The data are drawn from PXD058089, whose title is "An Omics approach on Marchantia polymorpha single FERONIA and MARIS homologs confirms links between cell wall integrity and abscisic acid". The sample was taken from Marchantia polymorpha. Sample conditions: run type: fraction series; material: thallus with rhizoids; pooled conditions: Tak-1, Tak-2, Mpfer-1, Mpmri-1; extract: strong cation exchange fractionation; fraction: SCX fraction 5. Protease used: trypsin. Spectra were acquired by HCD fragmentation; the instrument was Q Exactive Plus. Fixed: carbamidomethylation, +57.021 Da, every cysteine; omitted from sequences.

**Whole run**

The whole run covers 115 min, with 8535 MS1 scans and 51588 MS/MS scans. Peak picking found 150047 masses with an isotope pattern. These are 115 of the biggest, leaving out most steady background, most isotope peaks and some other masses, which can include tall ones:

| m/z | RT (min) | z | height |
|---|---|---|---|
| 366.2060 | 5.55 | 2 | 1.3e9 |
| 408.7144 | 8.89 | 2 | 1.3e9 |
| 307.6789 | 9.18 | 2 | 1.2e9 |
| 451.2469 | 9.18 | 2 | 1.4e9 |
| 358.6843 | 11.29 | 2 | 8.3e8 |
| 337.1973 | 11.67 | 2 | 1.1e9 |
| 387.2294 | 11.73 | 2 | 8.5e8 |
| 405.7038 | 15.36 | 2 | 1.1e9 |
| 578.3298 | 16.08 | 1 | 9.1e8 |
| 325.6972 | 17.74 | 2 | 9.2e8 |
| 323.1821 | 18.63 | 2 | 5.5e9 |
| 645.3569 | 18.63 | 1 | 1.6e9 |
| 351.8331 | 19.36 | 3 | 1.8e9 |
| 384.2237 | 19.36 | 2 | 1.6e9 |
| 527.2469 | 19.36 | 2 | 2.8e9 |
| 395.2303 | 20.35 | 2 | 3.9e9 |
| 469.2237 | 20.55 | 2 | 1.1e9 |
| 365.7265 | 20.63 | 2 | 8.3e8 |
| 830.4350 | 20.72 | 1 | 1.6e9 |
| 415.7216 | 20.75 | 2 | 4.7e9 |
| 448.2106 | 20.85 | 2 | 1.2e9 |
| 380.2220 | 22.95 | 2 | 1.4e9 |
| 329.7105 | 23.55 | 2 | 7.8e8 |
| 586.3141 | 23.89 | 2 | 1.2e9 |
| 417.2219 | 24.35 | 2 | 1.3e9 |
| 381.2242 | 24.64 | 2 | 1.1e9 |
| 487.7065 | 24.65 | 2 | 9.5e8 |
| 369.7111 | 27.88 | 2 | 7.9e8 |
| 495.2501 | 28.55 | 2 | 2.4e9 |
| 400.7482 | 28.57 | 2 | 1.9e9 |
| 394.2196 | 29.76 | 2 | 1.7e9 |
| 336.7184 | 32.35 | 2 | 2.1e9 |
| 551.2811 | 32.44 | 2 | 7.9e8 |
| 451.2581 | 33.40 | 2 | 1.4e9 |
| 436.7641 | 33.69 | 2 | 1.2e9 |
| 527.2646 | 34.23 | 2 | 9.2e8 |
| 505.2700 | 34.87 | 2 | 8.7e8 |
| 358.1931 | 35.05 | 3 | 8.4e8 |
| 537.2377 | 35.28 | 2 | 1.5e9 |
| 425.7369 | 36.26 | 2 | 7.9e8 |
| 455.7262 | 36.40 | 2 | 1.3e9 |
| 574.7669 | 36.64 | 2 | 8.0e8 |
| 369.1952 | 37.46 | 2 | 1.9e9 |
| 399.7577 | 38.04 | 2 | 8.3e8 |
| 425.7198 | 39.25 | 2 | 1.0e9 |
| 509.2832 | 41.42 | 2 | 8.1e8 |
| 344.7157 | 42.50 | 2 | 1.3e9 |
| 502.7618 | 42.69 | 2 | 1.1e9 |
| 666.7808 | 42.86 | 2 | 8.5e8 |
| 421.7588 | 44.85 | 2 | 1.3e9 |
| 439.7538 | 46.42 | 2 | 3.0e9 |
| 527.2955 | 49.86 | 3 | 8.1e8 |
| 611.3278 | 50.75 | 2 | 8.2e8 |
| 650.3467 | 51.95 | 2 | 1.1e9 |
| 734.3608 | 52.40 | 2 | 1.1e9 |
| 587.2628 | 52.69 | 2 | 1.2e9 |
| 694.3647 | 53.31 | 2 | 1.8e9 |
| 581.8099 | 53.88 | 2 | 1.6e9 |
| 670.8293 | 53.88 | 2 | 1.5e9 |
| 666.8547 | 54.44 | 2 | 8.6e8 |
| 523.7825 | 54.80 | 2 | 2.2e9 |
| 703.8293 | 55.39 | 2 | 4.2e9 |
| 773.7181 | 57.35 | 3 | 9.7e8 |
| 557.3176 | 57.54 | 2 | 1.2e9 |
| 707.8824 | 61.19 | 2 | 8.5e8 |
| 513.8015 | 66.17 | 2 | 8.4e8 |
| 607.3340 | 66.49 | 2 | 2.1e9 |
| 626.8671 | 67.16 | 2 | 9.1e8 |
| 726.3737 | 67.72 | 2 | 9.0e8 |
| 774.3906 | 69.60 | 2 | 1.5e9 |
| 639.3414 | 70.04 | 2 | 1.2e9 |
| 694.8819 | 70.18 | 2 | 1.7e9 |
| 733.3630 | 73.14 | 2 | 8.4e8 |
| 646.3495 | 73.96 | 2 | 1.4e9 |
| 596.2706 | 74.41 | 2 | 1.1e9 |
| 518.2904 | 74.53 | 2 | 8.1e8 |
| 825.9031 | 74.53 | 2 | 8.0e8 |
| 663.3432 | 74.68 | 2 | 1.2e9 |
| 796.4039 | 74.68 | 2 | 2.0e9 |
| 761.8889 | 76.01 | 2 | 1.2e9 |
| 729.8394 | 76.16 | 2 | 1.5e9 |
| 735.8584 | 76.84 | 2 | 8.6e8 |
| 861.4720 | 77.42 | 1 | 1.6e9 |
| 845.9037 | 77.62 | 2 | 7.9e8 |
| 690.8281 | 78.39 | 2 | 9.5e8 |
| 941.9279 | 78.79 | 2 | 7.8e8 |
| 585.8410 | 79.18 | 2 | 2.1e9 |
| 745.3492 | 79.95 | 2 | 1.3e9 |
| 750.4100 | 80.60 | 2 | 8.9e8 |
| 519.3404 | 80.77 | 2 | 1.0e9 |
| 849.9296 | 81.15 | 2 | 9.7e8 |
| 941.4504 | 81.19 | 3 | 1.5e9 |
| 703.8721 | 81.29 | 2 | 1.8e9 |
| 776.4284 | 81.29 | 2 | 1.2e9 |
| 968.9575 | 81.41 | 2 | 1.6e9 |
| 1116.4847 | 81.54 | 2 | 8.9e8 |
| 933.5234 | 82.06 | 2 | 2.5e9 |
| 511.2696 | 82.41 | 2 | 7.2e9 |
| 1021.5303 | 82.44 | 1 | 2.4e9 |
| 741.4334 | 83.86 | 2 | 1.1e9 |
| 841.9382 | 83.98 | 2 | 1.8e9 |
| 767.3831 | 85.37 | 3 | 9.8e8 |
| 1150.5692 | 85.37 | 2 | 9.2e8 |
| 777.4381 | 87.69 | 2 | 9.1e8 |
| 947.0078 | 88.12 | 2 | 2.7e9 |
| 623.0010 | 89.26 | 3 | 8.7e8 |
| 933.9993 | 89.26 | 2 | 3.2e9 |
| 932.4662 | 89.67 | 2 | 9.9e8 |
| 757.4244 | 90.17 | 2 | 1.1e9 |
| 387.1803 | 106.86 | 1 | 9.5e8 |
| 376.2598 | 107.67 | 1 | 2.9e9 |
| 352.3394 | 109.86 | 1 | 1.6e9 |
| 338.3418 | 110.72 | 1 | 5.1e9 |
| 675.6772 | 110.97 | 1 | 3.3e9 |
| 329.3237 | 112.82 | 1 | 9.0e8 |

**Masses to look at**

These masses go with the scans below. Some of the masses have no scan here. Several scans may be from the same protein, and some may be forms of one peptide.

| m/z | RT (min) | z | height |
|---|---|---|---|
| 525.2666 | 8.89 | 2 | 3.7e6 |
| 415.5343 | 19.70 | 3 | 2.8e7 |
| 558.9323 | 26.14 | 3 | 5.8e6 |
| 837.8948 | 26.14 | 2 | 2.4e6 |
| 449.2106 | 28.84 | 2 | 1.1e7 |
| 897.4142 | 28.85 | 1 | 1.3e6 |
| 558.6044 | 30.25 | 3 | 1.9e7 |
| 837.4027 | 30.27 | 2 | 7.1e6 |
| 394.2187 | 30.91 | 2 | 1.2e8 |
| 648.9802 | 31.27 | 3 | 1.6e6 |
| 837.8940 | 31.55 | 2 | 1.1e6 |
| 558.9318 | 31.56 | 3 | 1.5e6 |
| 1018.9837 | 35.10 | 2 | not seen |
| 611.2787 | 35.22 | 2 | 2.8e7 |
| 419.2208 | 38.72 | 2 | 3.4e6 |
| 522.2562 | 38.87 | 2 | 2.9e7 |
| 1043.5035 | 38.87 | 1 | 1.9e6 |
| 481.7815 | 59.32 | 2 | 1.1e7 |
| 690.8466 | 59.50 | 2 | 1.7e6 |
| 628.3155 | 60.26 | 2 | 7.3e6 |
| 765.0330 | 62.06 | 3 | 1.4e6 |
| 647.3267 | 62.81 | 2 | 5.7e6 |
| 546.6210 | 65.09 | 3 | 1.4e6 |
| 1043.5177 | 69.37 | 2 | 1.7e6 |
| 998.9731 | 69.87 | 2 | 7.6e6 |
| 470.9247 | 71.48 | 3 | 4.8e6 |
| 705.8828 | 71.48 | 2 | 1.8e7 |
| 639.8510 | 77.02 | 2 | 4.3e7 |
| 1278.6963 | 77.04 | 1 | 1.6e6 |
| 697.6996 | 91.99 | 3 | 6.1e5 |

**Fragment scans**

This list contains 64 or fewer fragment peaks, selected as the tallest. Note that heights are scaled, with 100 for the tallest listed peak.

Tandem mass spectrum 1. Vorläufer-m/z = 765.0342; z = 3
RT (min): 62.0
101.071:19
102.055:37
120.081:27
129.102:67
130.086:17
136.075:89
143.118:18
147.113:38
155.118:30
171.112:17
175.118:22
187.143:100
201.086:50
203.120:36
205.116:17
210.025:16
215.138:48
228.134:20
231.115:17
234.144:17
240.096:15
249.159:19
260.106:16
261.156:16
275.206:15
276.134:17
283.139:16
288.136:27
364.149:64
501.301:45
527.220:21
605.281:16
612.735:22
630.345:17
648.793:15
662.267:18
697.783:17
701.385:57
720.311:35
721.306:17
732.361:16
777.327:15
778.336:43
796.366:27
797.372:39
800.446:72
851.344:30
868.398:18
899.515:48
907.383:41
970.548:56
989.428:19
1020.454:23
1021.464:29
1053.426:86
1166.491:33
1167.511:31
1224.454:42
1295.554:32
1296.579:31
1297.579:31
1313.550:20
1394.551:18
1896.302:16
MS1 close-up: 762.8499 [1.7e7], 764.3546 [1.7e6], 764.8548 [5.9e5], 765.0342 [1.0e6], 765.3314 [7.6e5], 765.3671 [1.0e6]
Top hit: S(+79.97)KEEESPVEEVAVVAEPEKK
Assignment confidence: likely
Next best: SKEEES(+79.97)PVEEVAVVAEPEKK, unlikely
Too few site-determining ions to place the modification firmly.
Identified fragments (best match): [(147.113, "y1"), (275.206, "y2"), (501.301, "y4"), (630.345, "y5"), (701.385, "y6"), (800.446, "y7"), (899.515, "y8"), (970.548, "y9"), (1224.454, "b10"), (612.735, "b10²⁺"), (662.267, "b11²⁺"), (1394.551, "b12"), (697.783, "b12²⁺"), (129.102, "y1-H2O"), (130.086, "y1-NH3"), (868.398, "b8-H3PO4"), (1296.579, "b12-H3PO4"), (648.793, "b12-H3PO4²⁺"), (732.361, "parent-H3PO4³⁺"), (102.055, "imm(E)"), (1297.579, "b12-H3PO4 isotope")]

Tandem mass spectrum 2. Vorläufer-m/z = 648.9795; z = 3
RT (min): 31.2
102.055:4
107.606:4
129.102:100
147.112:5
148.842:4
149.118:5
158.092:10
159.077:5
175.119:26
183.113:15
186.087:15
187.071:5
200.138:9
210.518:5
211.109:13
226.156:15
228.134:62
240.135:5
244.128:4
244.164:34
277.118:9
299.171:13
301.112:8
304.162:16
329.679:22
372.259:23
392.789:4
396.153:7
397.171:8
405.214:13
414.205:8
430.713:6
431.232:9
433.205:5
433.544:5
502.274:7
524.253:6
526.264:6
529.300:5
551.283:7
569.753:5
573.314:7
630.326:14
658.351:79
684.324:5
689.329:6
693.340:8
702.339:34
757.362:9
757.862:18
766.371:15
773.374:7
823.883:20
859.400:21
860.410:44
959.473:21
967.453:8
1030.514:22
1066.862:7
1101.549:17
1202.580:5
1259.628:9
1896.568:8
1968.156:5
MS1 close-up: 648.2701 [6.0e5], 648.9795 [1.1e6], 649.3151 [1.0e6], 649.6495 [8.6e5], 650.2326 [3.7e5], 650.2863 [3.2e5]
Top hit: LNADQGSGTAAVSDPKEER
Assignment confidence: confident
Identified fragments: [(175.119, "y1"), (304.162, "y2"), (433.205, "y3"), (658.351, "y5"), (329.679, "y5²⁺"), (773.374, "y6"), (860.410, "y7"), (430.713, "y7²⁺"), (959.473, "y8"), (1030.514, "y9"), (1101.549, "y10"), (551.283, "y10²⁺"), (1259.628, "y12"), (702.339, "y14²⁺"), (766.371, "y15²⁺"), (823.883, "y16²⁺"), (859.400, "y17²⁺"), (228.134, "b2"), (299.171, "b3"), (158.092, "y1-NH3"), (693.340, "y14-H2O²⁺"), (757.362, "y15-H2O²⁺"), (757.862, "y15-NH3²⁺"), (211.109, "b2-NH3"), (397.171, "b4-NH3"), (524.253, "b5-H2O"), (200.138, "a2"), (159.077, "int(GT)"), (186.087, "int(NA)"), (187.071, "int(AD)"), (226.156, "int(PK)"), (244.128, "int(TAA)"), (301.112, "int(NAD)"), (102.055, "imm(E)")]

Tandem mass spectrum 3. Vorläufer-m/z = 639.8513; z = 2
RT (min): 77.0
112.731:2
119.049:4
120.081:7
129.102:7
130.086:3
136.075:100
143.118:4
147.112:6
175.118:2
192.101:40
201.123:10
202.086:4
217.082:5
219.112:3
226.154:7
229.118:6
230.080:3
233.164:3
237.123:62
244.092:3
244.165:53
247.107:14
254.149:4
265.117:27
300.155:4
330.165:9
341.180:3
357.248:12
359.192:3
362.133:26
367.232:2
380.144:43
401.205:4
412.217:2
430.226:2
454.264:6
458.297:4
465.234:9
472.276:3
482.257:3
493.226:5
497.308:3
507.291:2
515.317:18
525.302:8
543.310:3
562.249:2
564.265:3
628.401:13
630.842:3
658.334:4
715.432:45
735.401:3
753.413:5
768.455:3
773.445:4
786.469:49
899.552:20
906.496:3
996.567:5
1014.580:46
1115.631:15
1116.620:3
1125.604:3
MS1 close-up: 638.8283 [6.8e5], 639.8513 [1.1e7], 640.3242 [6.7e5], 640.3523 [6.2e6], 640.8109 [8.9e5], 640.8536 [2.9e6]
Top hit: YTDLASLGTLPK
Assignment confidence: confident
Identified fragments: [(147.112, "y1"), (244.165, "y2"), (357.248, "y3"), (458.297, "y4"), (515.317, "y5"), (628.401, "y6"), (715.432, "y7"), (786.469, "y8"), (899.552, "y9"), (1014.580, "y10"), (1115.631, "y11"), (265.117, "b2"), (380.144, "b3"), (493.226, "b4"), (564.265, "b5"), (129.102, "y1-H2O"), (130.086, "y1-NH3"), (226.154, "y2-H2O"), (497.308, "y5-H2O"), (768.455, "y8-H2O"), (996.567, "y10-H2O"), (247.107, "b2-H2O"), (362.133, "b3-H2O"), (237.123, "a2"), (465.234, "a4"), (630.842, "parent-H2O²⁺"), (201.123, "int(SL)"), (217.082, "int(TD)"), (229.118, "int(DL)"), (300.155, "int(DLA)"), (330.165, "int(TDL)"), (359.192, "int(SLGT)"), (401.205, "int(TDLA)"), (136.075, "imm(Y)")]

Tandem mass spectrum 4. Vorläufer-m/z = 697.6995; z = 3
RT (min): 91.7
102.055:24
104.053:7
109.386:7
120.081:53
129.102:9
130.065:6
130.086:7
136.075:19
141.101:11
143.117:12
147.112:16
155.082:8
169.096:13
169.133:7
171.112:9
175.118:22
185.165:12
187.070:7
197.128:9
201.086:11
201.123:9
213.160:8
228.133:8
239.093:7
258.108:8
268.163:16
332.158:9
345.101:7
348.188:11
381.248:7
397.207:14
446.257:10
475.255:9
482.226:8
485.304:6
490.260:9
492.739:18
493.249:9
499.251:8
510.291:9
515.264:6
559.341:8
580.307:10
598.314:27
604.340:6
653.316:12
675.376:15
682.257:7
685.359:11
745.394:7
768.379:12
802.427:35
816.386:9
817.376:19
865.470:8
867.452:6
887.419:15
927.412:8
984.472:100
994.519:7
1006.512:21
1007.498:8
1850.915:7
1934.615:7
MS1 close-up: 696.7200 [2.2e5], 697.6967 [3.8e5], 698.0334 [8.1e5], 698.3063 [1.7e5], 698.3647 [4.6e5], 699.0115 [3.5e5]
Top hit: QAELGVPVAELPAYYLSDR
Assignment confidence: confident
Identified fragments: [(175.118, "y1"), (490.260, "y4"), (653.316, "y5"), (816.386, "y6"), (887.419, "y7"), (984.472, "y8"), (492.739, "y8²⁺"), (499.251, "b5"), (598.314, "b6"), (865.470, "b9"), (994.519, "b10"), (482.226, "b5-NH3"), (580.307, "b6-H2O"), (268.163, "int(PVA)"), (332.158, "int(PAY)"), (397.207, "int(PVAE)"), (510.291, "int(PVAEL)"), (102.055, "imm(E)"), (136.075, "imm(Y)")]

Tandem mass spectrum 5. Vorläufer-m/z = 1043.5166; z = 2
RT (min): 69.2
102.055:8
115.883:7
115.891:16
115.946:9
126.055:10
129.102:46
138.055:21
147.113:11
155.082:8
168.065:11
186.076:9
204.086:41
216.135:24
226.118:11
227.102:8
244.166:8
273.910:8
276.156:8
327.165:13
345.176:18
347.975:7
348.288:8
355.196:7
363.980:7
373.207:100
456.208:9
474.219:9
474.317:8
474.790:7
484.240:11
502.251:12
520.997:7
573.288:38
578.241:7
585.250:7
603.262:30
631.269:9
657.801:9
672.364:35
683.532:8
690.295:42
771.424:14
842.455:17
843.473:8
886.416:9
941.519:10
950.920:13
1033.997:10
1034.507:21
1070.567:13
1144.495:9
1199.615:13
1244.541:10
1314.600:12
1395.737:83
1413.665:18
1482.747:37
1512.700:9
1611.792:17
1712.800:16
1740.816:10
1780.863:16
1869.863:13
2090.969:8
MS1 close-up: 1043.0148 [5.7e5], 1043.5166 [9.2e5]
Top hit: SKEEESPVEEVAVVAEPEK at M+1
Assignment confidence: confident
Identified fragments: [(147.113, "y1"), (276.156, "y2"), (373.207, "y3"), (502.251, "y4"), (573.288, "y5"), (672.364, "y6"), (771.424, "y7"), (842.455, "y8"), (941.519, "y9"), (1070.567, "y10"), (1199.615, "y11"), (1395.737, "y13"), (1482.747, "y14"), (1611.792, "y15"), (1869.863, "y17"), (216.135, "b2"), (345.176, "b3"), (474.219, "b4"), (603.262, "b5"), (690.295, "b6"), (886.416, "b8"), (1144.495, "b10"), (1314.600, "b12"), (657.801, "b12²⁺"), (1413.665, "b13"), (1712.800, "b16"), (129.102, "y1-H2O"), (355.196, "y3-H2O"), (484.240, "y4-H2O"), (327.165, "b3-H2O"), (456.208, "b4-H2O"), (585.250, "b5-H2O"), (1033.997, "parent-H2O²⁺"), (1034.507, "parent-NH3²⁺"), (227.102, "int(EP)"), (102.055, "imm(E)")]

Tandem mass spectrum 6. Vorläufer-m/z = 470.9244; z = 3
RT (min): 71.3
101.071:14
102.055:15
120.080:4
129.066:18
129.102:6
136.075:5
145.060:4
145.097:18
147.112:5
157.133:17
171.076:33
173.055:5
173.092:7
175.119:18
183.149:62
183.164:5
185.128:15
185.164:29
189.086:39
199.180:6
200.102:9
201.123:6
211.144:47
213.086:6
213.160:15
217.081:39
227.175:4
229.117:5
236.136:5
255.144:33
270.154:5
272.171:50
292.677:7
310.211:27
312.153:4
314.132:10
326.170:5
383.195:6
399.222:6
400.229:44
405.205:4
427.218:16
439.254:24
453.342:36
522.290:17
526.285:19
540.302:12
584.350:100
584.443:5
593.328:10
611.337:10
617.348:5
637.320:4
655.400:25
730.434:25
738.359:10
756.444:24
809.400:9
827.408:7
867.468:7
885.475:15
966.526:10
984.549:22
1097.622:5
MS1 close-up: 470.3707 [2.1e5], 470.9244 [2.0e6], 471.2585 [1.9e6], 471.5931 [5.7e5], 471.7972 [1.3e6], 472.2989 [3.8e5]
Top hit: TDPIVETALAQPR
Assignment confidence: confident
Identified fragments: [(175.119, "y1"), (272.171, "y2"), (400.229, "y3"), (236.136, "y4²⁺"), (584.350, "y5"), (292.677, "y5²⁺"), (756.444, "y7"), (885.475, "y8"), (984.549, "y9"), (1097.622, "y10"), (217.081, "b2"), (314.132, "b3"), (427.218, "b4"), (526.285, "b5"), (827.408, "b8"), (255.144, "y2-NH3"), (867.468, "y8-H2O"), (966.526, "y9-H2O"), (637.320, "b6-H2O"), (738.359, "b7-H2O"), (809.400, "b8-H2O"), (189.086, "a2"), (399.222, "a4"), (145.097, "int(TA-CO)"), (157.133, "int(AL-CO)"), (173.092, "int(TA)"), (183.149, "int(PI-CO)"), (185.128, "int(AL)"), (185.164, "int(IV-CO)"), (200.102, "int(AQ)"), (201.123, "int(VE-CO)"), (211.144, "int(PI)"), (213.086, "int(DP)"), (213.160, "int(IV)"), (229.117, "int(VE)"), (310.211, "int(PIV)"), (326.170, "int(DPI)"), (439.254, "int(PIVE)"), (540.302, "int(PIVET)"), (611.337, "int(PIVETA)"), (101.071, "imm(Q)"), (102.055, "imm(E)")]

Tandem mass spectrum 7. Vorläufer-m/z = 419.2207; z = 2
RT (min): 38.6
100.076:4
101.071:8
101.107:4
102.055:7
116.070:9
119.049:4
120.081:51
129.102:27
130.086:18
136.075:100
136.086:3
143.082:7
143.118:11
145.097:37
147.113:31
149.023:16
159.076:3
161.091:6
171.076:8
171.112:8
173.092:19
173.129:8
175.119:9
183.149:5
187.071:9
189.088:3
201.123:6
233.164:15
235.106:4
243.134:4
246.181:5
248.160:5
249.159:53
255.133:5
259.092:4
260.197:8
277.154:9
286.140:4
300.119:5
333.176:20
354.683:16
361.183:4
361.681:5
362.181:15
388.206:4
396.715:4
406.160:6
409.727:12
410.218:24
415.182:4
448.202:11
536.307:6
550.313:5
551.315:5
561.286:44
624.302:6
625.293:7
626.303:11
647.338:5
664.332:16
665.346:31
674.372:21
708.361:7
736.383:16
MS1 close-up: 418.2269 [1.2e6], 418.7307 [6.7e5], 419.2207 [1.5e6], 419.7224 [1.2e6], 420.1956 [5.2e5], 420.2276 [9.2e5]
Top hit: TAEEFLK
Assignment confidence: probable
Identified fragments: [(147.113, "y1"), (260.197, "y2"), (536.307, "y4"), (665.346, "y5"), (333.176, "y5²⁺"), (736.383, "y6"), (173.092, "b2"), (129.102, "y1-H2O"), (130.086, "y1-NH3"), (647.338, "y5-H2O"), (145.097, "a2"), (410.218, "parent-H2O²⁺"), (406.160, "int(EEF)"), (101.107, "imm(K)"), (102.055, "imm(E)"), (120.081, "imm(F)")]

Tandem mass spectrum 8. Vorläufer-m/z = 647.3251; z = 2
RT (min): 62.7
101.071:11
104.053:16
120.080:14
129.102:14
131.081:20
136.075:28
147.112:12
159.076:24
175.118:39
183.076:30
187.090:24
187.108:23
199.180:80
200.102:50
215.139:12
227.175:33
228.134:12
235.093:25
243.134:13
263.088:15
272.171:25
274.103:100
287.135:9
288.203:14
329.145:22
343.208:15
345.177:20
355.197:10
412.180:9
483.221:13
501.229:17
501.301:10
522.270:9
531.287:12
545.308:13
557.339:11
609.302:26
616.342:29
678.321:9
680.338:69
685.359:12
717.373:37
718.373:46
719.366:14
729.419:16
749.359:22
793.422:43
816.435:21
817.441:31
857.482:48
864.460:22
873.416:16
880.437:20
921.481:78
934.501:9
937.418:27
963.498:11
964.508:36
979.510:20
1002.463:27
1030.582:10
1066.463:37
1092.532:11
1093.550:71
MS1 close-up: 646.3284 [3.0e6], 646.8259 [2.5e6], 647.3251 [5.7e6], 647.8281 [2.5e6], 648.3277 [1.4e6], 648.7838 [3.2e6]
Top hit: SADVGAIASLM(+15.99)SR
Assignment confidence: confident
Identified fragments: [(175.118, "y1"), (522.270, "y4"), (609.302, "y5"), (680.338, "y6"), (793.422, "y7"), (864.460, "y8"), (921.481, "y9"), (159.076, "b2"), (274.103, "b3"), (501.229, "b6"), (616.342, "y6-CH4SO"), (857.482, "y9-CH4SO"), (412.180, "b5-H2O"), (483.221, "b6-H2O"), (131.081, "a2"), (228.134, "int(VGA)"), (104.053, "imm(M)")]

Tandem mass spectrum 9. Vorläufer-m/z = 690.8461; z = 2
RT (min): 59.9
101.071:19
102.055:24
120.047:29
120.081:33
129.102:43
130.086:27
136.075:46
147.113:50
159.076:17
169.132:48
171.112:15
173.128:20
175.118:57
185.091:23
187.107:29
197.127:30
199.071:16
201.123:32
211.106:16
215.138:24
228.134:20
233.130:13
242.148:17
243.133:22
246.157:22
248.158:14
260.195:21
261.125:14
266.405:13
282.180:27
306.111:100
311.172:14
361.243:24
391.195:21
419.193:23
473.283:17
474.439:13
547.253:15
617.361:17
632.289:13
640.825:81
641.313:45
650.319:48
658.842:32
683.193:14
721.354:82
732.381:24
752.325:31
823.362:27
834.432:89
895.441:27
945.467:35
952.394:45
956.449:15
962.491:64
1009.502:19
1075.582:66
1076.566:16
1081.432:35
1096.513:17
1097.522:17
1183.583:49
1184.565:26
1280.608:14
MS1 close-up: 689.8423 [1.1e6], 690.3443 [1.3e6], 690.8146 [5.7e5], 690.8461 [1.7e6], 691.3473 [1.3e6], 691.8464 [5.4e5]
Top hit: TGM(+15.99)LQIACETIK
Assignment confidence: confident
Identified fragments: [(147.113, "y1"), (260.195, "y2"), (361.243, "y3"), (650.319, "y5"), (721.354, "y6"), (834.432, "y7"), (962.491, "y8"), (1075.582, "y9"), (159.076, "b2"), (306.111, "b3"), (419.193, "b4"), (547.253, "b5"), (129.102, "y1-H2O"), (130.086, "y1-NH3"), (945.467, "y8-NH3"), (956.449, "b9-CH4SO"), (658.842, "parent-CH4SO²⁺"), (101.071, "imm(Q)"), (102.055, "imm(E)")]

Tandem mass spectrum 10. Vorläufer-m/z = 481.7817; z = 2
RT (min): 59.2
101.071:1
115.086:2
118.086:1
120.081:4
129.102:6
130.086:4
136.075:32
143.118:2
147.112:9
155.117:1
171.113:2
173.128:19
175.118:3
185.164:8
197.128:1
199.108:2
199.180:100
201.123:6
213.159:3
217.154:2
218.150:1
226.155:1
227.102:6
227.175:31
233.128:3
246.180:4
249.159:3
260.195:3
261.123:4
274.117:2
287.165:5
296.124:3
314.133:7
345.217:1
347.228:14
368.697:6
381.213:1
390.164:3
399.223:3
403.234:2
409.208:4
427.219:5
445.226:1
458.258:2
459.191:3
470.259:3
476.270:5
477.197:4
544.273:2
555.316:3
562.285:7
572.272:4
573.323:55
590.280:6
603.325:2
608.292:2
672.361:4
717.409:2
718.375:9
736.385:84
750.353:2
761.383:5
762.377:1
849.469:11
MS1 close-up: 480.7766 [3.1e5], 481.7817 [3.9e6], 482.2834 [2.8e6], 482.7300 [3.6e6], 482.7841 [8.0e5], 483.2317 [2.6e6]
Top hit: LIYPESLK
Assignment confidence: confident
Identified fragments: [(147.112, "y1"), (260.195, "y2"), (347.228, "y3"), (476.270, "y4"), (573.323, "y5"), (287.165, "y5²⁺"), (736.385, "y6"), (368.697, "y6²⁺"), (849.469, "y7"), (227.175, "b2"), (129.102, "y1-H2O"), (130.086, "y1-NH3"), (458.258, "y4-H2O"), (555.316, "y5-H2O"), (718.375, "y6-H2O"), (199.180, "a2"), (173.128, "int(SL-CO)"), (199.108, "int(PE-CO)"), (201.123, "int(SL)"), (227.102, "int(PE)"), (233.128, "int(YP-CO)"), (261.123, "int(YP)"), (296.124, "int(PES-H2O)"), (314.133, "int(PES)"), (390.164, "int(YPE)"), (427.219, "int(PESL)"), (477.197, "int(YPES)"), (136.075, "imm(Y)")]

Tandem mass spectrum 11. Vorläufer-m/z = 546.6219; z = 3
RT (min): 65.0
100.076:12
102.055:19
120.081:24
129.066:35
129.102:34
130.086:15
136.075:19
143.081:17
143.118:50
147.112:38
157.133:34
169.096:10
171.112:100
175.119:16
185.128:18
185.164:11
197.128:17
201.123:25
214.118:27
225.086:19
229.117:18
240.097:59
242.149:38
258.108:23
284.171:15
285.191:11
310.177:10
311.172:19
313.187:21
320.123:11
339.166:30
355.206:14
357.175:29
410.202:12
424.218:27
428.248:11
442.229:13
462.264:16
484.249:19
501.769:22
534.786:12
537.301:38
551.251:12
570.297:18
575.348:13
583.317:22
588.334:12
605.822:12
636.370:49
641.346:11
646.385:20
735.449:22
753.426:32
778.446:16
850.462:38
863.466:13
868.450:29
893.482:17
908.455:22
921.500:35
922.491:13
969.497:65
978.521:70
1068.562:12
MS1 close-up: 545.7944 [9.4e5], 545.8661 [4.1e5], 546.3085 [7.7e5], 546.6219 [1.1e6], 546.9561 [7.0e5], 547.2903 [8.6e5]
Top hit: EQVAAAVTDGLVEAHK
Assignment confidence: confident
Identified fragments: [(147.112, "y1"), (284.171, "y2"), (355.206, "y3"), (484.249, "y4"), (583.317, "y5"), (753.426, "y7"), (868.450, "y8"), (969.497, "y9"), (1068.562, "y10"), (534.786, "y10²⁺"), (605.822, "y12²⁺"), (641.346, "y13²⁺"), (258.108, "b2"), (357.175, "b3"), (129.102, "y1-H2O"), (130.086, "y1-NH3"), (240.097, "b2-H2O"), (339.166, "b3-H2O"), (410.202, "b4-H2O"), (102.055, "a1"), (214.118, "int(AAA)"), (242.149, "int(VAA)"), (313.187, "int(VAAA)")]

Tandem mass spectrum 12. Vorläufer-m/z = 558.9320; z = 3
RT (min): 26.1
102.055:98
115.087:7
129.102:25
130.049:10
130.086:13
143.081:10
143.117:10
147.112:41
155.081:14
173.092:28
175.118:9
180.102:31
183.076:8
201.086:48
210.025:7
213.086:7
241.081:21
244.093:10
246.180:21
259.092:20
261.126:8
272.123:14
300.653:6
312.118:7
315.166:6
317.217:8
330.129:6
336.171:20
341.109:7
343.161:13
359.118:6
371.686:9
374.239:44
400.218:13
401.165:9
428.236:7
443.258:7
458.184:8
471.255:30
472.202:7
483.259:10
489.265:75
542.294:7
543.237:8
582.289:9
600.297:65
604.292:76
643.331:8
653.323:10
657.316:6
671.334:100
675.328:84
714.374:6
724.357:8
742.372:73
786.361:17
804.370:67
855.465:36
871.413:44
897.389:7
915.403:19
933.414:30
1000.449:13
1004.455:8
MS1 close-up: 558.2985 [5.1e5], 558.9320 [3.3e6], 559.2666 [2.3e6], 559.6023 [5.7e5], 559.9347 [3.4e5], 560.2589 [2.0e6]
Top hit: KAEAAEAAEEADN(+0.98)GAVK
Assignment confidence: confident
Identified fragments: [(147.112, "y1"), (246.180, "y2"), (317.217, "y3"), (374.239, "y4"), (489.265, "y5"), (604.292, "y6"), (675.328, "y7"), (804.370, "y8"), (933.414, "y9"), (1004.455, "y10"), (400.218, "b4"), (471.255, "b5"), (600.297, "b6"), (300.653, "b6²⁺"), (671.334, "b7"), (336.171, "b7²⁺"), (742.372, "b8"), (371.686, "b8²⁺"), (871.413, "b9"), (1000.449, "b10"), (129.102, "y1-H2O"), (130.086, "y1-NH3"), (657.316, "y7-H2O"), (786.361, "y8-H2O"), (915.403, "y9-H2O"), (582.289, "b6-H2O"), (653.323, "b7-H2O"), (724.357, "b8-H2O"), (443.258, "a5"), (714.374, "a8"), (115.087, "int(AA-CO)"), (143.081, "int(AA)"), (173.092, "int(AE-CO)"), (183.076, "int(AE-H2O)"), (201.086, "int(AE)"), (241.081, "int(EE-H2O)"), (244.093, "int(N(+0.98)GA)"), (259.092, "int(EE)"), (272.123, "int(AEA)"), (312.118, "int(AEE-H2O)"), (330.129, "int(AEE)"), (343.161, "int(AEAA)"), (359.118, "int(ADN(+0.98)G)"), (401.165, "int(EAAE)"), (102.055, "imm(E)")]

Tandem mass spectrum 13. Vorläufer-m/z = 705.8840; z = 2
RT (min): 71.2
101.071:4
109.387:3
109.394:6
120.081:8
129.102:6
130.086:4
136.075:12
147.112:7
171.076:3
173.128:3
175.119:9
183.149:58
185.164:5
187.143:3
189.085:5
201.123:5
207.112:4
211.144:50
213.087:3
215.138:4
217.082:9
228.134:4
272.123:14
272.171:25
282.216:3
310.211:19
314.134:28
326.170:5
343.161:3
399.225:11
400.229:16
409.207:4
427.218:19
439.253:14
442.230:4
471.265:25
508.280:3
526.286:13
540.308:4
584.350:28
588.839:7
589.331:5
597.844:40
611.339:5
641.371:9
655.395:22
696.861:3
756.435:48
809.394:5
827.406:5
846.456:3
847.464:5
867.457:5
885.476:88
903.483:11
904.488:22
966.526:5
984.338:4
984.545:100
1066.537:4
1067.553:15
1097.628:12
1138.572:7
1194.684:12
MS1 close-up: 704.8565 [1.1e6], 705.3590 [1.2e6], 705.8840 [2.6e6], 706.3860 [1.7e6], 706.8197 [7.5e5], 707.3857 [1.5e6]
The same neutral mass as scan 6, in a different charge state and at about the same time. Recurring here: that scan's y1, y2, y3, y5, y7, y8, y9 and y10.
Top hit: TDPIVETALAQPR
Assignment confidence: confident
Identified fragments: [(175.119, "y1"), (272.171, "y2"), (400.229, "y3"), (471.265, "y4"), (584.350, "y5"), (756.435, "y7"), (885.476, "y8"), (984.545, "y9"), (1097.628, "y10"), (1194.684, "y11"), (597.844, "y11²⁺"), (217.082, "b2"), (314.134, "b3"), (427.218, "b4"), (526.286, "b5"), (827.406, "b8"), (966.526, "y9-H2O"), (540.308, "y10-H2O²⁺"), (588.839, "y11-H2O²⁺"), (589.331, "y11-NH3²⁺"), (409.207, "b4-H2O"), (508.280, "b5-H2O"), (189.085, "a2"), (399.225, "a4"), (183.149, "int(PI-CO)"), (211.144, "int(PI)"), (213.087, "int(DP)"), (310.211, "int(PIV)"), (326.170, "int(DPI)"), (439.253, "int(PIVE)"), (611.339, "int(PIVETA)"), (101.071, "imm(Q)")]

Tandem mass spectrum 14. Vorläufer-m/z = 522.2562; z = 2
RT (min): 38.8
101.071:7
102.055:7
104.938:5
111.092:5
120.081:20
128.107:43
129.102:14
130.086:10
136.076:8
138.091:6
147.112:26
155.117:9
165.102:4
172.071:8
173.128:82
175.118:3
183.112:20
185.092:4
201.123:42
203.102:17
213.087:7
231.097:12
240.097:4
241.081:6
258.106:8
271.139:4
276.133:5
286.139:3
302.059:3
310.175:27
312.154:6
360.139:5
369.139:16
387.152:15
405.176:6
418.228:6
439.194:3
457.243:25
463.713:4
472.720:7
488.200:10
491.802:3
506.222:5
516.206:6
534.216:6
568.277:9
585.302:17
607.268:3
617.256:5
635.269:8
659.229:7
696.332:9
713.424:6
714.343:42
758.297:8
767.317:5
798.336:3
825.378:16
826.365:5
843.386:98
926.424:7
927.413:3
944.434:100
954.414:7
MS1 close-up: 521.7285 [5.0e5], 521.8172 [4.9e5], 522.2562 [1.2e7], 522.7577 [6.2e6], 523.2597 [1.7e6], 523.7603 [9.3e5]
Top hit: VTEEQFYK
Assignment confidence: confident
Identified fragments: [(147.112, "y1"), (310.175, "y2"), (457.243, "y3"), (585.302, "y4"), (714.343, "y5"), (843.386, "y6"), (944.434, "y7"), (472.720, "y7²⁺"), (201.123, "b2"), (129.102, "y1-H2O"), (130.086, "y1-NH3"), (568.277, "y4-NH3"), (696.332, "y5-H2O"), (825.378, "y6-H2O"), (826.365, "y6-NH3"), (926.424, "y7-H2O"), (927.413, "y7-NH3"), (463.713, "y7-H2O²⁺"), (183.112, "b2-H2O"), (312.154, "b3-H2O"), (173.128, "a2"), (203.102, "int(TE-CO)"), (213.087, "int(TE-H2O)"), (231.097, "int(TE)"), (240.097, "int(EQ-H2O)"), (258.106, "int(EQ)"), (276.133, "int(QF)"), (360.139, "int(TEE)"), (369.139, "int(EEQ-H2O)"), (387.152, "int(EEQ)"), (405.176, "int(EQF)"), (439.194, "int(QFY)"), (488.200, "int(TEEQ)"), (534.216, "int(EEQF)"), (101.071, "imm(Q)"), (102.055, "imm(E)"), (120.081, "imm(F)"), (136.076, "imm(Y)")]

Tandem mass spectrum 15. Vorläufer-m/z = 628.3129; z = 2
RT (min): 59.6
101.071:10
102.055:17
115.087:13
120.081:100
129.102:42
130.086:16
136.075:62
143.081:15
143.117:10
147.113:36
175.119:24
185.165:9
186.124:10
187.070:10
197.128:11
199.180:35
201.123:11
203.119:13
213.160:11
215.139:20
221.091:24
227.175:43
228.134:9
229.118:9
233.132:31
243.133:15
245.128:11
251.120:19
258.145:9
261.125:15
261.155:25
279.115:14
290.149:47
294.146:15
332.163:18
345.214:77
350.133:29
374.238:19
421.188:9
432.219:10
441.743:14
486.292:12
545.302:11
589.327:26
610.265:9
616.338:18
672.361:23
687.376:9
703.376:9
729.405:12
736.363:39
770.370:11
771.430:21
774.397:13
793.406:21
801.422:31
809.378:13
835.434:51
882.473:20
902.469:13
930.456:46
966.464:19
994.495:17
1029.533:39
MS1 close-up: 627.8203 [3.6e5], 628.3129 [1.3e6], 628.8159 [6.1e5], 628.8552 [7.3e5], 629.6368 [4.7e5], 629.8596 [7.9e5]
Top hit: AAFMVM(+15.99)SQLGGK
Assignment confidence: confident
Identified fragments: [(147.113, "y1"), (261.155, "y3"), (374.238, "y4"), (589.327, "y6"), (736.363, "y7"), (835.434, "y8"), (966.464, "y9"), (143.081, "b2"), (290.149, "b3"), (421.188, "b4"), (129.102, "y1-H2O"), (130.086, "y1-NH3"), (186.124, "y2-H2O"), (672.361, "y7-CH4SO"), (771.430, "y8-CH4SO"), (902.469, "y9-CH4SO"), (115.087, "a2"), (228.134, "int(LGG)"), (101.071, "imm(Q)"), (120.081, "imm(F)")]
Apparently also in the isolation window: LLVENAALQER (2+, m/z 628.35): y1 175.119, b2 227.175, y3 432.219, y4 545.302, y5 616.338, y6 687.376, y7 801.422, y8 930.456, y9 1029.533

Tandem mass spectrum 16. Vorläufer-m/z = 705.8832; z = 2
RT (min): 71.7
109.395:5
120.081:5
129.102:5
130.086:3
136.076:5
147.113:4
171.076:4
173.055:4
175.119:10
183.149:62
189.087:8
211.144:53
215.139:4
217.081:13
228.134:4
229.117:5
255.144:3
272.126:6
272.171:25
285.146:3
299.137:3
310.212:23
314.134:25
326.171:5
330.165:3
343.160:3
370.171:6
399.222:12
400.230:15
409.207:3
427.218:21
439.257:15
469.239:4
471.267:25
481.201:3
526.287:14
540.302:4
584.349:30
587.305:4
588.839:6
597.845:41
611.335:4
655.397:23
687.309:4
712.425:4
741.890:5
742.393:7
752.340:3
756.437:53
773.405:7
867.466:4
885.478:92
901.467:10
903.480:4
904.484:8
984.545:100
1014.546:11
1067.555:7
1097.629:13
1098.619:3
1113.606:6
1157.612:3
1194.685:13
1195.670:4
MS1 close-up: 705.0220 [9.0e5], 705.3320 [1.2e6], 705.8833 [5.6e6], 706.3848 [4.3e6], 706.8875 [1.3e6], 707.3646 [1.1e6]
The same neutral mass as scan 6, in a different charge state and at about the same time. Shared peaks include that scan's y1, y2, y3, y5, y7, y8, y9 and y10.
Top hit: TDPIVETALAQPR
Assignment confidence: confident
Identified fragments: [(175.119, "y1"), (272.171, "y2"), (400.230, "y3"), (471.267, "y4"), (584.349, "y5"), (756.437, "y7"), (885.478, "y8"), (984.545, "y9"), (1097.629, "y10"), (1194.685, "y11"), (597.845, "y11²⁺"), (217.081, "b2"), (314.134, "b3"), (427.218, "b4"), (526.287, "b5"), (255.144, "y2-NH3"), (867.466, "y8-H2O"), (588.839, "y11-H2O²⁺"), (409.207, "b4-H2O"), (189.087, "a2"), (399.222, "a4"), (183.149, "int(PI-CO)"), (211.144, "int(PI)"), (229.117, "int(VE)"), (310.212, "int(PIV)"), (326.171, "int(DPI)"), (330.165, "int(VET)"), (439.257, "int(PIVE)"), (540.302, "int(PIVET)"), (611.335, "int(PIVETA)")]

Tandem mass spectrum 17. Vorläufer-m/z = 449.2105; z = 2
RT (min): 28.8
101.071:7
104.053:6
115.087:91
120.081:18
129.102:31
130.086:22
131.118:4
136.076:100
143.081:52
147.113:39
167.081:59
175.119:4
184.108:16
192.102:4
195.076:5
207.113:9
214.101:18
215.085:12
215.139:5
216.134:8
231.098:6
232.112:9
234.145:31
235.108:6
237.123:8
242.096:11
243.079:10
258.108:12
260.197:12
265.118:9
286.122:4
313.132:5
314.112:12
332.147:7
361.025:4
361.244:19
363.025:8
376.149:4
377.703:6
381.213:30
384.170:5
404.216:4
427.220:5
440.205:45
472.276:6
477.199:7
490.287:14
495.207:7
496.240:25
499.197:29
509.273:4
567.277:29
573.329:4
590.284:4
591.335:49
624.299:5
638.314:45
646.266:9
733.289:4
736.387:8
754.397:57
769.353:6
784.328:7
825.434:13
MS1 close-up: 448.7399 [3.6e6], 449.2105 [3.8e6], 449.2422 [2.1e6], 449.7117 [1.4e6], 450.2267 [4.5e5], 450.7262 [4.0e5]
Top hit: QMAADFSK
Assignment confidence: confident
Identified fragments: [(147.113, "y1"), (234.145, "y2"), (381.213, "y3"), (496.240, "y4"), (567.277, "y5"), (638.314, "y6"), (769.353, "y7"), (129.102, "y1-H2O"), (130.086, "y1-NH3"), (216.134, "y2-H2O"), (242.096, "b2-H2O"), (243.079, "b2-NH3"), (313.132, "b3-H2O"), (384.170, "b4-H2O"), (499.197, "b5-H2O"), (646.266, "b6-H2O"), (101.071, "a1"), (232.112, "a2"), (440.205, "parent-H2O²⁺"), (258.108, "int(AAD)"), (104.053, "imm(M)"), (120.081, "imm(F)")]
Apparently also in the isolation window: AAYTETLK (2+, m/z 448.74): b2 143.081, y2 260.197, y3 361.244, y4 490.287, y5 591.335, y6 754.397, y7 825.434

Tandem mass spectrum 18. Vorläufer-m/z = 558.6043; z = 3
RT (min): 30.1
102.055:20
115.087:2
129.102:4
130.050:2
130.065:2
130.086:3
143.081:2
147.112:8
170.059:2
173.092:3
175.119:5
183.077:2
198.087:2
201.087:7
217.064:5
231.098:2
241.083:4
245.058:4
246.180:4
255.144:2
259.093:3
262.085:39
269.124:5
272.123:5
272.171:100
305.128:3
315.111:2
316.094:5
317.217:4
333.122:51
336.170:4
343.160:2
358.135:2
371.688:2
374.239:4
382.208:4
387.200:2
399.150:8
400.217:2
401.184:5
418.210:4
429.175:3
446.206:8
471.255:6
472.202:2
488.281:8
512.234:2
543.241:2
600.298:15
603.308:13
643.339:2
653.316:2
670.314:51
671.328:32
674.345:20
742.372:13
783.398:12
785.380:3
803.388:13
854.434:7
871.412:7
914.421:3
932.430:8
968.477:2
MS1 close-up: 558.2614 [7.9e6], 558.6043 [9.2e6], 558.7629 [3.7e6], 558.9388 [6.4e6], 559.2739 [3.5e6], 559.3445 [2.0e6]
Relative to scan 12, this peptide measures about 0.98 Da lighter. Recurring here: that scan's b7²⁺, b8, b8²⁺, b9, y1, y2, y3 and y4. Moved by the same mass: scan 12's y5 to 488.281, y6 to 603.308, y7 to 674.345, y8 to 803.388, y9 to 932.430.
Top hit: KAEAAEAAEEADNGAVK
Assignment confidence: confident
Identified fragments: [(147.112, "y1"), (246.180, "y2"), (317.217, "y3"), (374.239, "y4"), (488.281, "y5"), (603.308, "y6"), (674.345, "y7"), (803.388, "y8"), (932.430, "y9"), (400.217, "b4"), (471.255, "b5"), (600.298, "b6"), (671.328, "b7"), (336.170, "b7²⁺"), (742.372, "b8"), (371.688, "b8²⁺"), (871.412, "b9"), (129.102, "y1-H2O"), (130.086, "y1-NH3"), (785.380, "y8-H2O"), (914.421, "y9-H2O"), (382.208, "b4-H2O"), (643.339, "a7"), (272.123, "int(AEA)"), (343.160, "int(AEAA)"), (358.135, "int(ADNG)"), (102.055, "imm(E)")]

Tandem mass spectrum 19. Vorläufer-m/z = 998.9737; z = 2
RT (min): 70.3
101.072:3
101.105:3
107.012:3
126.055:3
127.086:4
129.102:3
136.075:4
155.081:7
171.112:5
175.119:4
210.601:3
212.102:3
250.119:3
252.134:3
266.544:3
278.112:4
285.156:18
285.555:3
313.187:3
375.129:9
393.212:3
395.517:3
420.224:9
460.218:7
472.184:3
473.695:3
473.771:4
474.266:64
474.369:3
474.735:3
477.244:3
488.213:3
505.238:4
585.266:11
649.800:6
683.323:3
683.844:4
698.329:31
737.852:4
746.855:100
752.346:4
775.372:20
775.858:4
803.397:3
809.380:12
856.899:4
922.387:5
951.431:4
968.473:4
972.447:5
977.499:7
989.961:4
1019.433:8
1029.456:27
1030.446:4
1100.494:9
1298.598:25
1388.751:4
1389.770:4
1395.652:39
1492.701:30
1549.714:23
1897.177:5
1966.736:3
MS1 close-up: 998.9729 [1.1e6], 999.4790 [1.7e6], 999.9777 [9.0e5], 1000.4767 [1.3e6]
Top hit: LGNYGPPPTAGYGYDPTTR
Assignment confidence: confident
Identified fragments: [(175.119, "y1"), (474.266, "y4"), (752.346, "y6"), (809.380, "y7"), (972.447, "y8"), (1029.456, "y9"), (1100.494, "y10"), (1298.598, "y12"), (649.800, "y12²⁺"), (1395.652, "y13"), (698.329, "y13²⁺"), (1492.701, "y14"), (746.855, "y14²⁺"), (1549.714, "y15"), (775.372, "y15²⁺"), (856.899, "y16²⁺"), (171.112, "b2"), (285.156, "b3"), (505.238, "b5"), (968.473, "b10"), (737.852, "y14-H2O²⁺"), (488.213, "b5-NH3"), (585.266, "b6-NH3"), (477.244, "a5"), (989.961, "parent-H2O²⁺"), (127.086, "int(GP-CO)"), (155.081, "int(GP)"), (250.119, "int(NY-CO)"), (252.134, "int(GPP)"), (278.112, "int(NY)"), (393.212, "int(PPPT)"), (136.075, "imm(Y)")]

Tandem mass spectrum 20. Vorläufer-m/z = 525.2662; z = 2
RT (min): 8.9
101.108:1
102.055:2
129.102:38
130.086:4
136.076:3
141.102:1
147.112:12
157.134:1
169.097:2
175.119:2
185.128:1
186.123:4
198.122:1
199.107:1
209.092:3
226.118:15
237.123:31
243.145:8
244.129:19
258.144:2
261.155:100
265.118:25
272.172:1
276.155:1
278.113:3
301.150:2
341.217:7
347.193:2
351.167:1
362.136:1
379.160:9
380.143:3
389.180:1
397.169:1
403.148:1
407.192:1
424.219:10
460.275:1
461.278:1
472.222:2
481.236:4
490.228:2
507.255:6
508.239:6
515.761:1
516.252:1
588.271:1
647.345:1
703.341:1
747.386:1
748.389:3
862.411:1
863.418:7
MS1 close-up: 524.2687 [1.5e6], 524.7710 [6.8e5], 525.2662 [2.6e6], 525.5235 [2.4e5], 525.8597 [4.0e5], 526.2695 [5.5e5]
Top hit: unidentified

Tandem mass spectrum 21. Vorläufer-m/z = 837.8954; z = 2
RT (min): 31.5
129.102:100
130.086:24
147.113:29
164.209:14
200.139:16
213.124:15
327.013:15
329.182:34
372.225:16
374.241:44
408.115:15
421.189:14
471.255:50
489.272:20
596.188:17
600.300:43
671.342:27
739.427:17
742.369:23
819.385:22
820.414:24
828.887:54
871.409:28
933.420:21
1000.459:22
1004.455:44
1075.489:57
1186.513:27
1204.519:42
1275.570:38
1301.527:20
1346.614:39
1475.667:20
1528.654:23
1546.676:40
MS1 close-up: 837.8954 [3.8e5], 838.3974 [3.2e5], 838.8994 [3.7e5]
The same neutral mass as scan 12, at another charge, but 5 min later. Recurring here: that scan's b8, b9, b10, y1, y4, y5, y9 and y10.
Top hit: KAEAAEAAEEADN(+0.98)GAVK
Assignment confidence: confident
Identified fragments: [(147.113, "y1"), (374.241, "y4"), (489.272, "y5"), (933.420, "y9"), (1004.455, "y10"), (1075.489, "y11"), (1204.519, "y12"), (1275.570, "y13"), (1346.614, "y14"), (1475.667, "y15"), (1546.676, "y16"), (200.139, "b2"), (329.182, "b3"), (471.255, "b5"), (600.300, "b6"), (671.342, "b7"), (742.369, "b8"), (871.409, "b9"), (1000.459, "b10"), (1186.513, "b12"), (1301.527, "b13"), (1528.654, "b16"), (129.102, "y1-H2O"), (130.086, "y1-NH3"), (828.887, "parent-H2O²⁺")]

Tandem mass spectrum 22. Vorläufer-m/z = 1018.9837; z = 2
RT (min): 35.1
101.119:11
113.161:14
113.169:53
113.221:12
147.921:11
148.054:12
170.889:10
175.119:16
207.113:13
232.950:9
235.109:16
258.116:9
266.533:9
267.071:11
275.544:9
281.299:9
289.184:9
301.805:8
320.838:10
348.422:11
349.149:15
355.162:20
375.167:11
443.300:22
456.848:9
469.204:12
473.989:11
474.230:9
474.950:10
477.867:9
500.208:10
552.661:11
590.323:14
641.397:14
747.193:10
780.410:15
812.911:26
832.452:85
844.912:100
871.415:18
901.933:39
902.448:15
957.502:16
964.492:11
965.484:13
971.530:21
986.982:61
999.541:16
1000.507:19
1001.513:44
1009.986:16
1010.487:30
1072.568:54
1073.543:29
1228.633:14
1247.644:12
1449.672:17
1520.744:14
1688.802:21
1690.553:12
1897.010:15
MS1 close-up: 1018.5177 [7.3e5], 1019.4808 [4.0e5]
Top hit: AYNPAADSTM(+15.99)GAETPTPAKK
Assignment confidence: probable
Identified fragments: [(443.300, "y4"), (641.397, "y6"), (999.541, "y10"), (1247.644, "y12"), (1449.672, "y14"), (1520.744, "y15"), (1688.802, "y17"), (844.912, "y17²⁺"), (901.933, "y18²⁺"), (235.109, "b2"), (349.149, "b3"), (812.911, "y17-CH4SO²⁺"), (500.208, "b5-NH3"), (207.113, "a2"), (986.982, "parent-CH4SO²⁺"), (1009.986, "parent-H2O²⁺"), (1010.487, "parent-NH3²⁺"), (355.162, "int(PAAD)"), (375.167, "int(YNP)")]

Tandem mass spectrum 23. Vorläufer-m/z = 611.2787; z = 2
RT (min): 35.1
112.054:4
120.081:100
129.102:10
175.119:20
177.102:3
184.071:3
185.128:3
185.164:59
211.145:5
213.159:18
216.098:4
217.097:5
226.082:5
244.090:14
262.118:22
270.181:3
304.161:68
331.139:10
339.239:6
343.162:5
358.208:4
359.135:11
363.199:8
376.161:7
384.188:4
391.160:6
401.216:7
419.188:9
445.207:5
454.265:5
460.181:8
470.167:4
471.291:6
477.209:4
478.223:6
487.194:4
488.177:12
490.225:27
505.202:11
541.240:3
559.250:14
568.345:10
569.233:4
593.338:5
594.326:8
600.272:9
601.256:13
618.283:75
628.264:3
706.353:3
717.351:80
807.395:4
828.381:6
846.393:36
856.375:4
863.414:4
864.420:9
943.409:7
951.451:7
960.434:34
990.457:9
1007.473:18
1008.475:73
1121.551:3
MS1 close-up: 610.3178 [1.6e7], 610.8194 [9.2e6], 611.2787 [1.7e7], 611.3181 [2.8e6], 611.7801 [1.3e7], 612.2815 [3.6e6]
Top hit: GGFNEVQADER
Assignment confidence: confident
Identified fragments: [(175.119, "y1"), (304.161, "y2"), (419.188, "y3"), (490.225, "y4"), (618.283, "y5"), (717.351, "y6"), (846.393, "y7"), (960.434, "y8"), (262.118, "b3"), (376.161, "b4"), (505.202, "b5"), (600.272, "y5-H2O"), (601.256, "y5-NH3"), (828.381, "y7-H2O"), (943.409, "y8-NH3"), (359.135, "b4-NH3"), (487.194, "b5-H2O"), (488.177, "b5-NH3"), (477.209, "a5"), (216.098, "int(NE-CO)"), (226.082, "int(NE-H2O)"), (244.090, "int(NE)"), (343.162, "int(NEV)"), (391.160, "int(FNE)"), (120.081, "imm(F)")]

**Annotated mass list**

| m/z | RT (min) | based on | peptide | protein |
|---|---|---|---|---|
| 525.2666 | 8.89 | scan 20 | unknown | - |
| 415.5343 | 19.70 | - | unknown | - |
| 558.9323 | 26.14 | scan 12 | KAEAAEAAEEADN(+0.98)GAVK | Nop domain-containing protein (A0A176WKQ4) |
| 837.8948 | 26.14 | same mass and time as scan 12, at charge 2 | KAEAAEAAEEADN(+0.98)GAVK | Nop domain-containing protein (A0A176WKQ4) |
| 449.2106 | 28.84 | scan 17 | QMAADFSK | Uncharacterized protein (A0A176VPJ4) |
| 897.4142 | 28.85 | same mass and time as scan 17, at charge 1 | QMAADFSK | Uncharacterized protein (A0A176VPJ4) |
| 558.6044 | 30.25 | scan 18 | KAEAAEAAEEADNGAVK | Nop domain-containing protein (A0A176WKQ4) |
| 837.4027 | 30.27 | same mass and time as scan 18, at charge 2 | KAEAAEAAEEADNGAVK | Nop domain-containing protein (A0A176WKQ4) |
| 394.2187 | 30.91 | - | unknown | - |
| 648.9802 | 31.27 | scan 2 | LNADQGSGTAAVSDPKEER | C3H1-type domain-containing protein (A0A176VE81) |
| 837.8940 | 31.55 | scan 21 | KAEAAEAAEEADN(+0.98)GAVK | Nop domain-containing protein (A0A176WKQ4) |
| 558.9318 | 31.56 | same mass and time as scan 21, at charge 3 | KAEAAEAAEEADN(+0.98)GAVK | Nop domain-containing protein (A0A176WKQ4) |
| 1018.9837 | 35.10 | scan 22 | AYNPAADSTM(+15.99)GAETPTPAKK | Nop domain-containing protein (A0A176WKQ4) |
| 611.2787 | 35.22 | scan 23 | GGFNEVQADER | Uncharacterized protein (A0A176VPJ4) |
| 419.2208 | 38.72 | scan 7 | TAEEFLK | SDE2-like domain-containing protein (A0AAF6B5N1) |
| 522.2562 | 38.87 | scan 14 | VTEEQFYK | Uncharacterized protein (A0A176VPJ4) |
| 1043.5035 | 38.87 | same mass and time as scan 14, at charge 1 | VTEEQFYK | Uncharacterized protein (A0A176VPJ4) |
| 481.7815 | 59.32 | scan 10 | LIYPESLK | Uncharacterized protein (A0A176VPJ4) |
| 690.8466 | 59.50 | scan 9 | TGM(+15.99)LQIACETIK | Uncharacterized protein (A0A176VPJ4) |
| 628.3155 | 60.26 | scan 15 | AAFMVM(+15.99)SQLGGK | Uncharacterized protein (A0A176VPJ4) |
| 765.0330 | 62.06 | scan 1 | S(+79.97)KEEESPVEEVAVVAEPEKK (site uncertain) | Nop domain-containing protein (A0A176WKQ4) |
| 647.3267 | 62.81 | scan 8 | SADVGAIASLM(+15.99)SR | Uncharacterized protein (A0A176VPJ4) |
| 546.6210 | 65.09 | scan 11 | EQVAAAVTDGLVEAHK | SDE2-like domain-containing protein (A0AAF6B5N1) |
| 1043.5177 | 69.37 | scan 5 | SKEEESPVEEVAVVAEPEK at M+1 | Nop domain-containing protein (A0A176WKQ4) |
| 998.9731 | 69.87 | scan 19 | LGNYGPPPTAGYGYDPTTR | Uncharacterized protein (A0A176VPJ4) |
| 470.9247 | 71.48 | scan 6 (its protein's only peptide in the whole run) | TDPIVETALAQPR | Uncharacterized protein (A0AAF6B8D8) (rests on one peptide) |
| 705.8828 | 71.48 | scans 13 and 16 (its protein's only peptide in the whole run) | TDPIVETALAQPR | Uncharacterized protein (A0AAF6B8D8) (rests on one peptide) |
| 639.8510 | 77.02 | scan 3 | YTDLASLGTLPK | Uncharacterized protein (A0A176VPJ4) |
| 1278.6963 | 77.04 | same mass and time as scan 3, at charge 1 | YTDLASLGTLPK | Uncharacterized protein (A0A176VPJ4) |
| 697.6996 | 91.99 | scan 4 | QAELGVPVAELPAYYLSDR | C3H1-type domain-containing protein (A0A176VE81) |

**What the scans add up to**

- Scans 1, 5, 12, 18, 21 and 22: 4 peptides of Nop domain-containing protein (AXG93_3105s1200, A0A176WKQ4). These scans cover residues 532-551, 556-575 and 606-622 of its 634 residues.
- Scans 2 and 4: 2 peptides of C3H1-type domain-containing protein (AXG93_4448s1370, A0A176VE81). These scans cover residues 29-47 and 73-91 of its 310 residues.
- Scans 3, 8, 9, 10, 14, 15, 17, 19 and 23: 9 peptides of Uncharacterized protein (AXG93_412s1210, A0A176VPJ4). These scans cover residues 471-489, 679-690, 782-793, 829-844, 858-869, 996-1008, 1051-1058 and 1075-1085 of its 1258 residues.
- Scans 7 and 11: 2 peptides of SDE2-like domain-containing protein (Mp_4g02850, A0AAF6B5N1). These scans cover residues 151-157 and 185-200 of its 303 residues.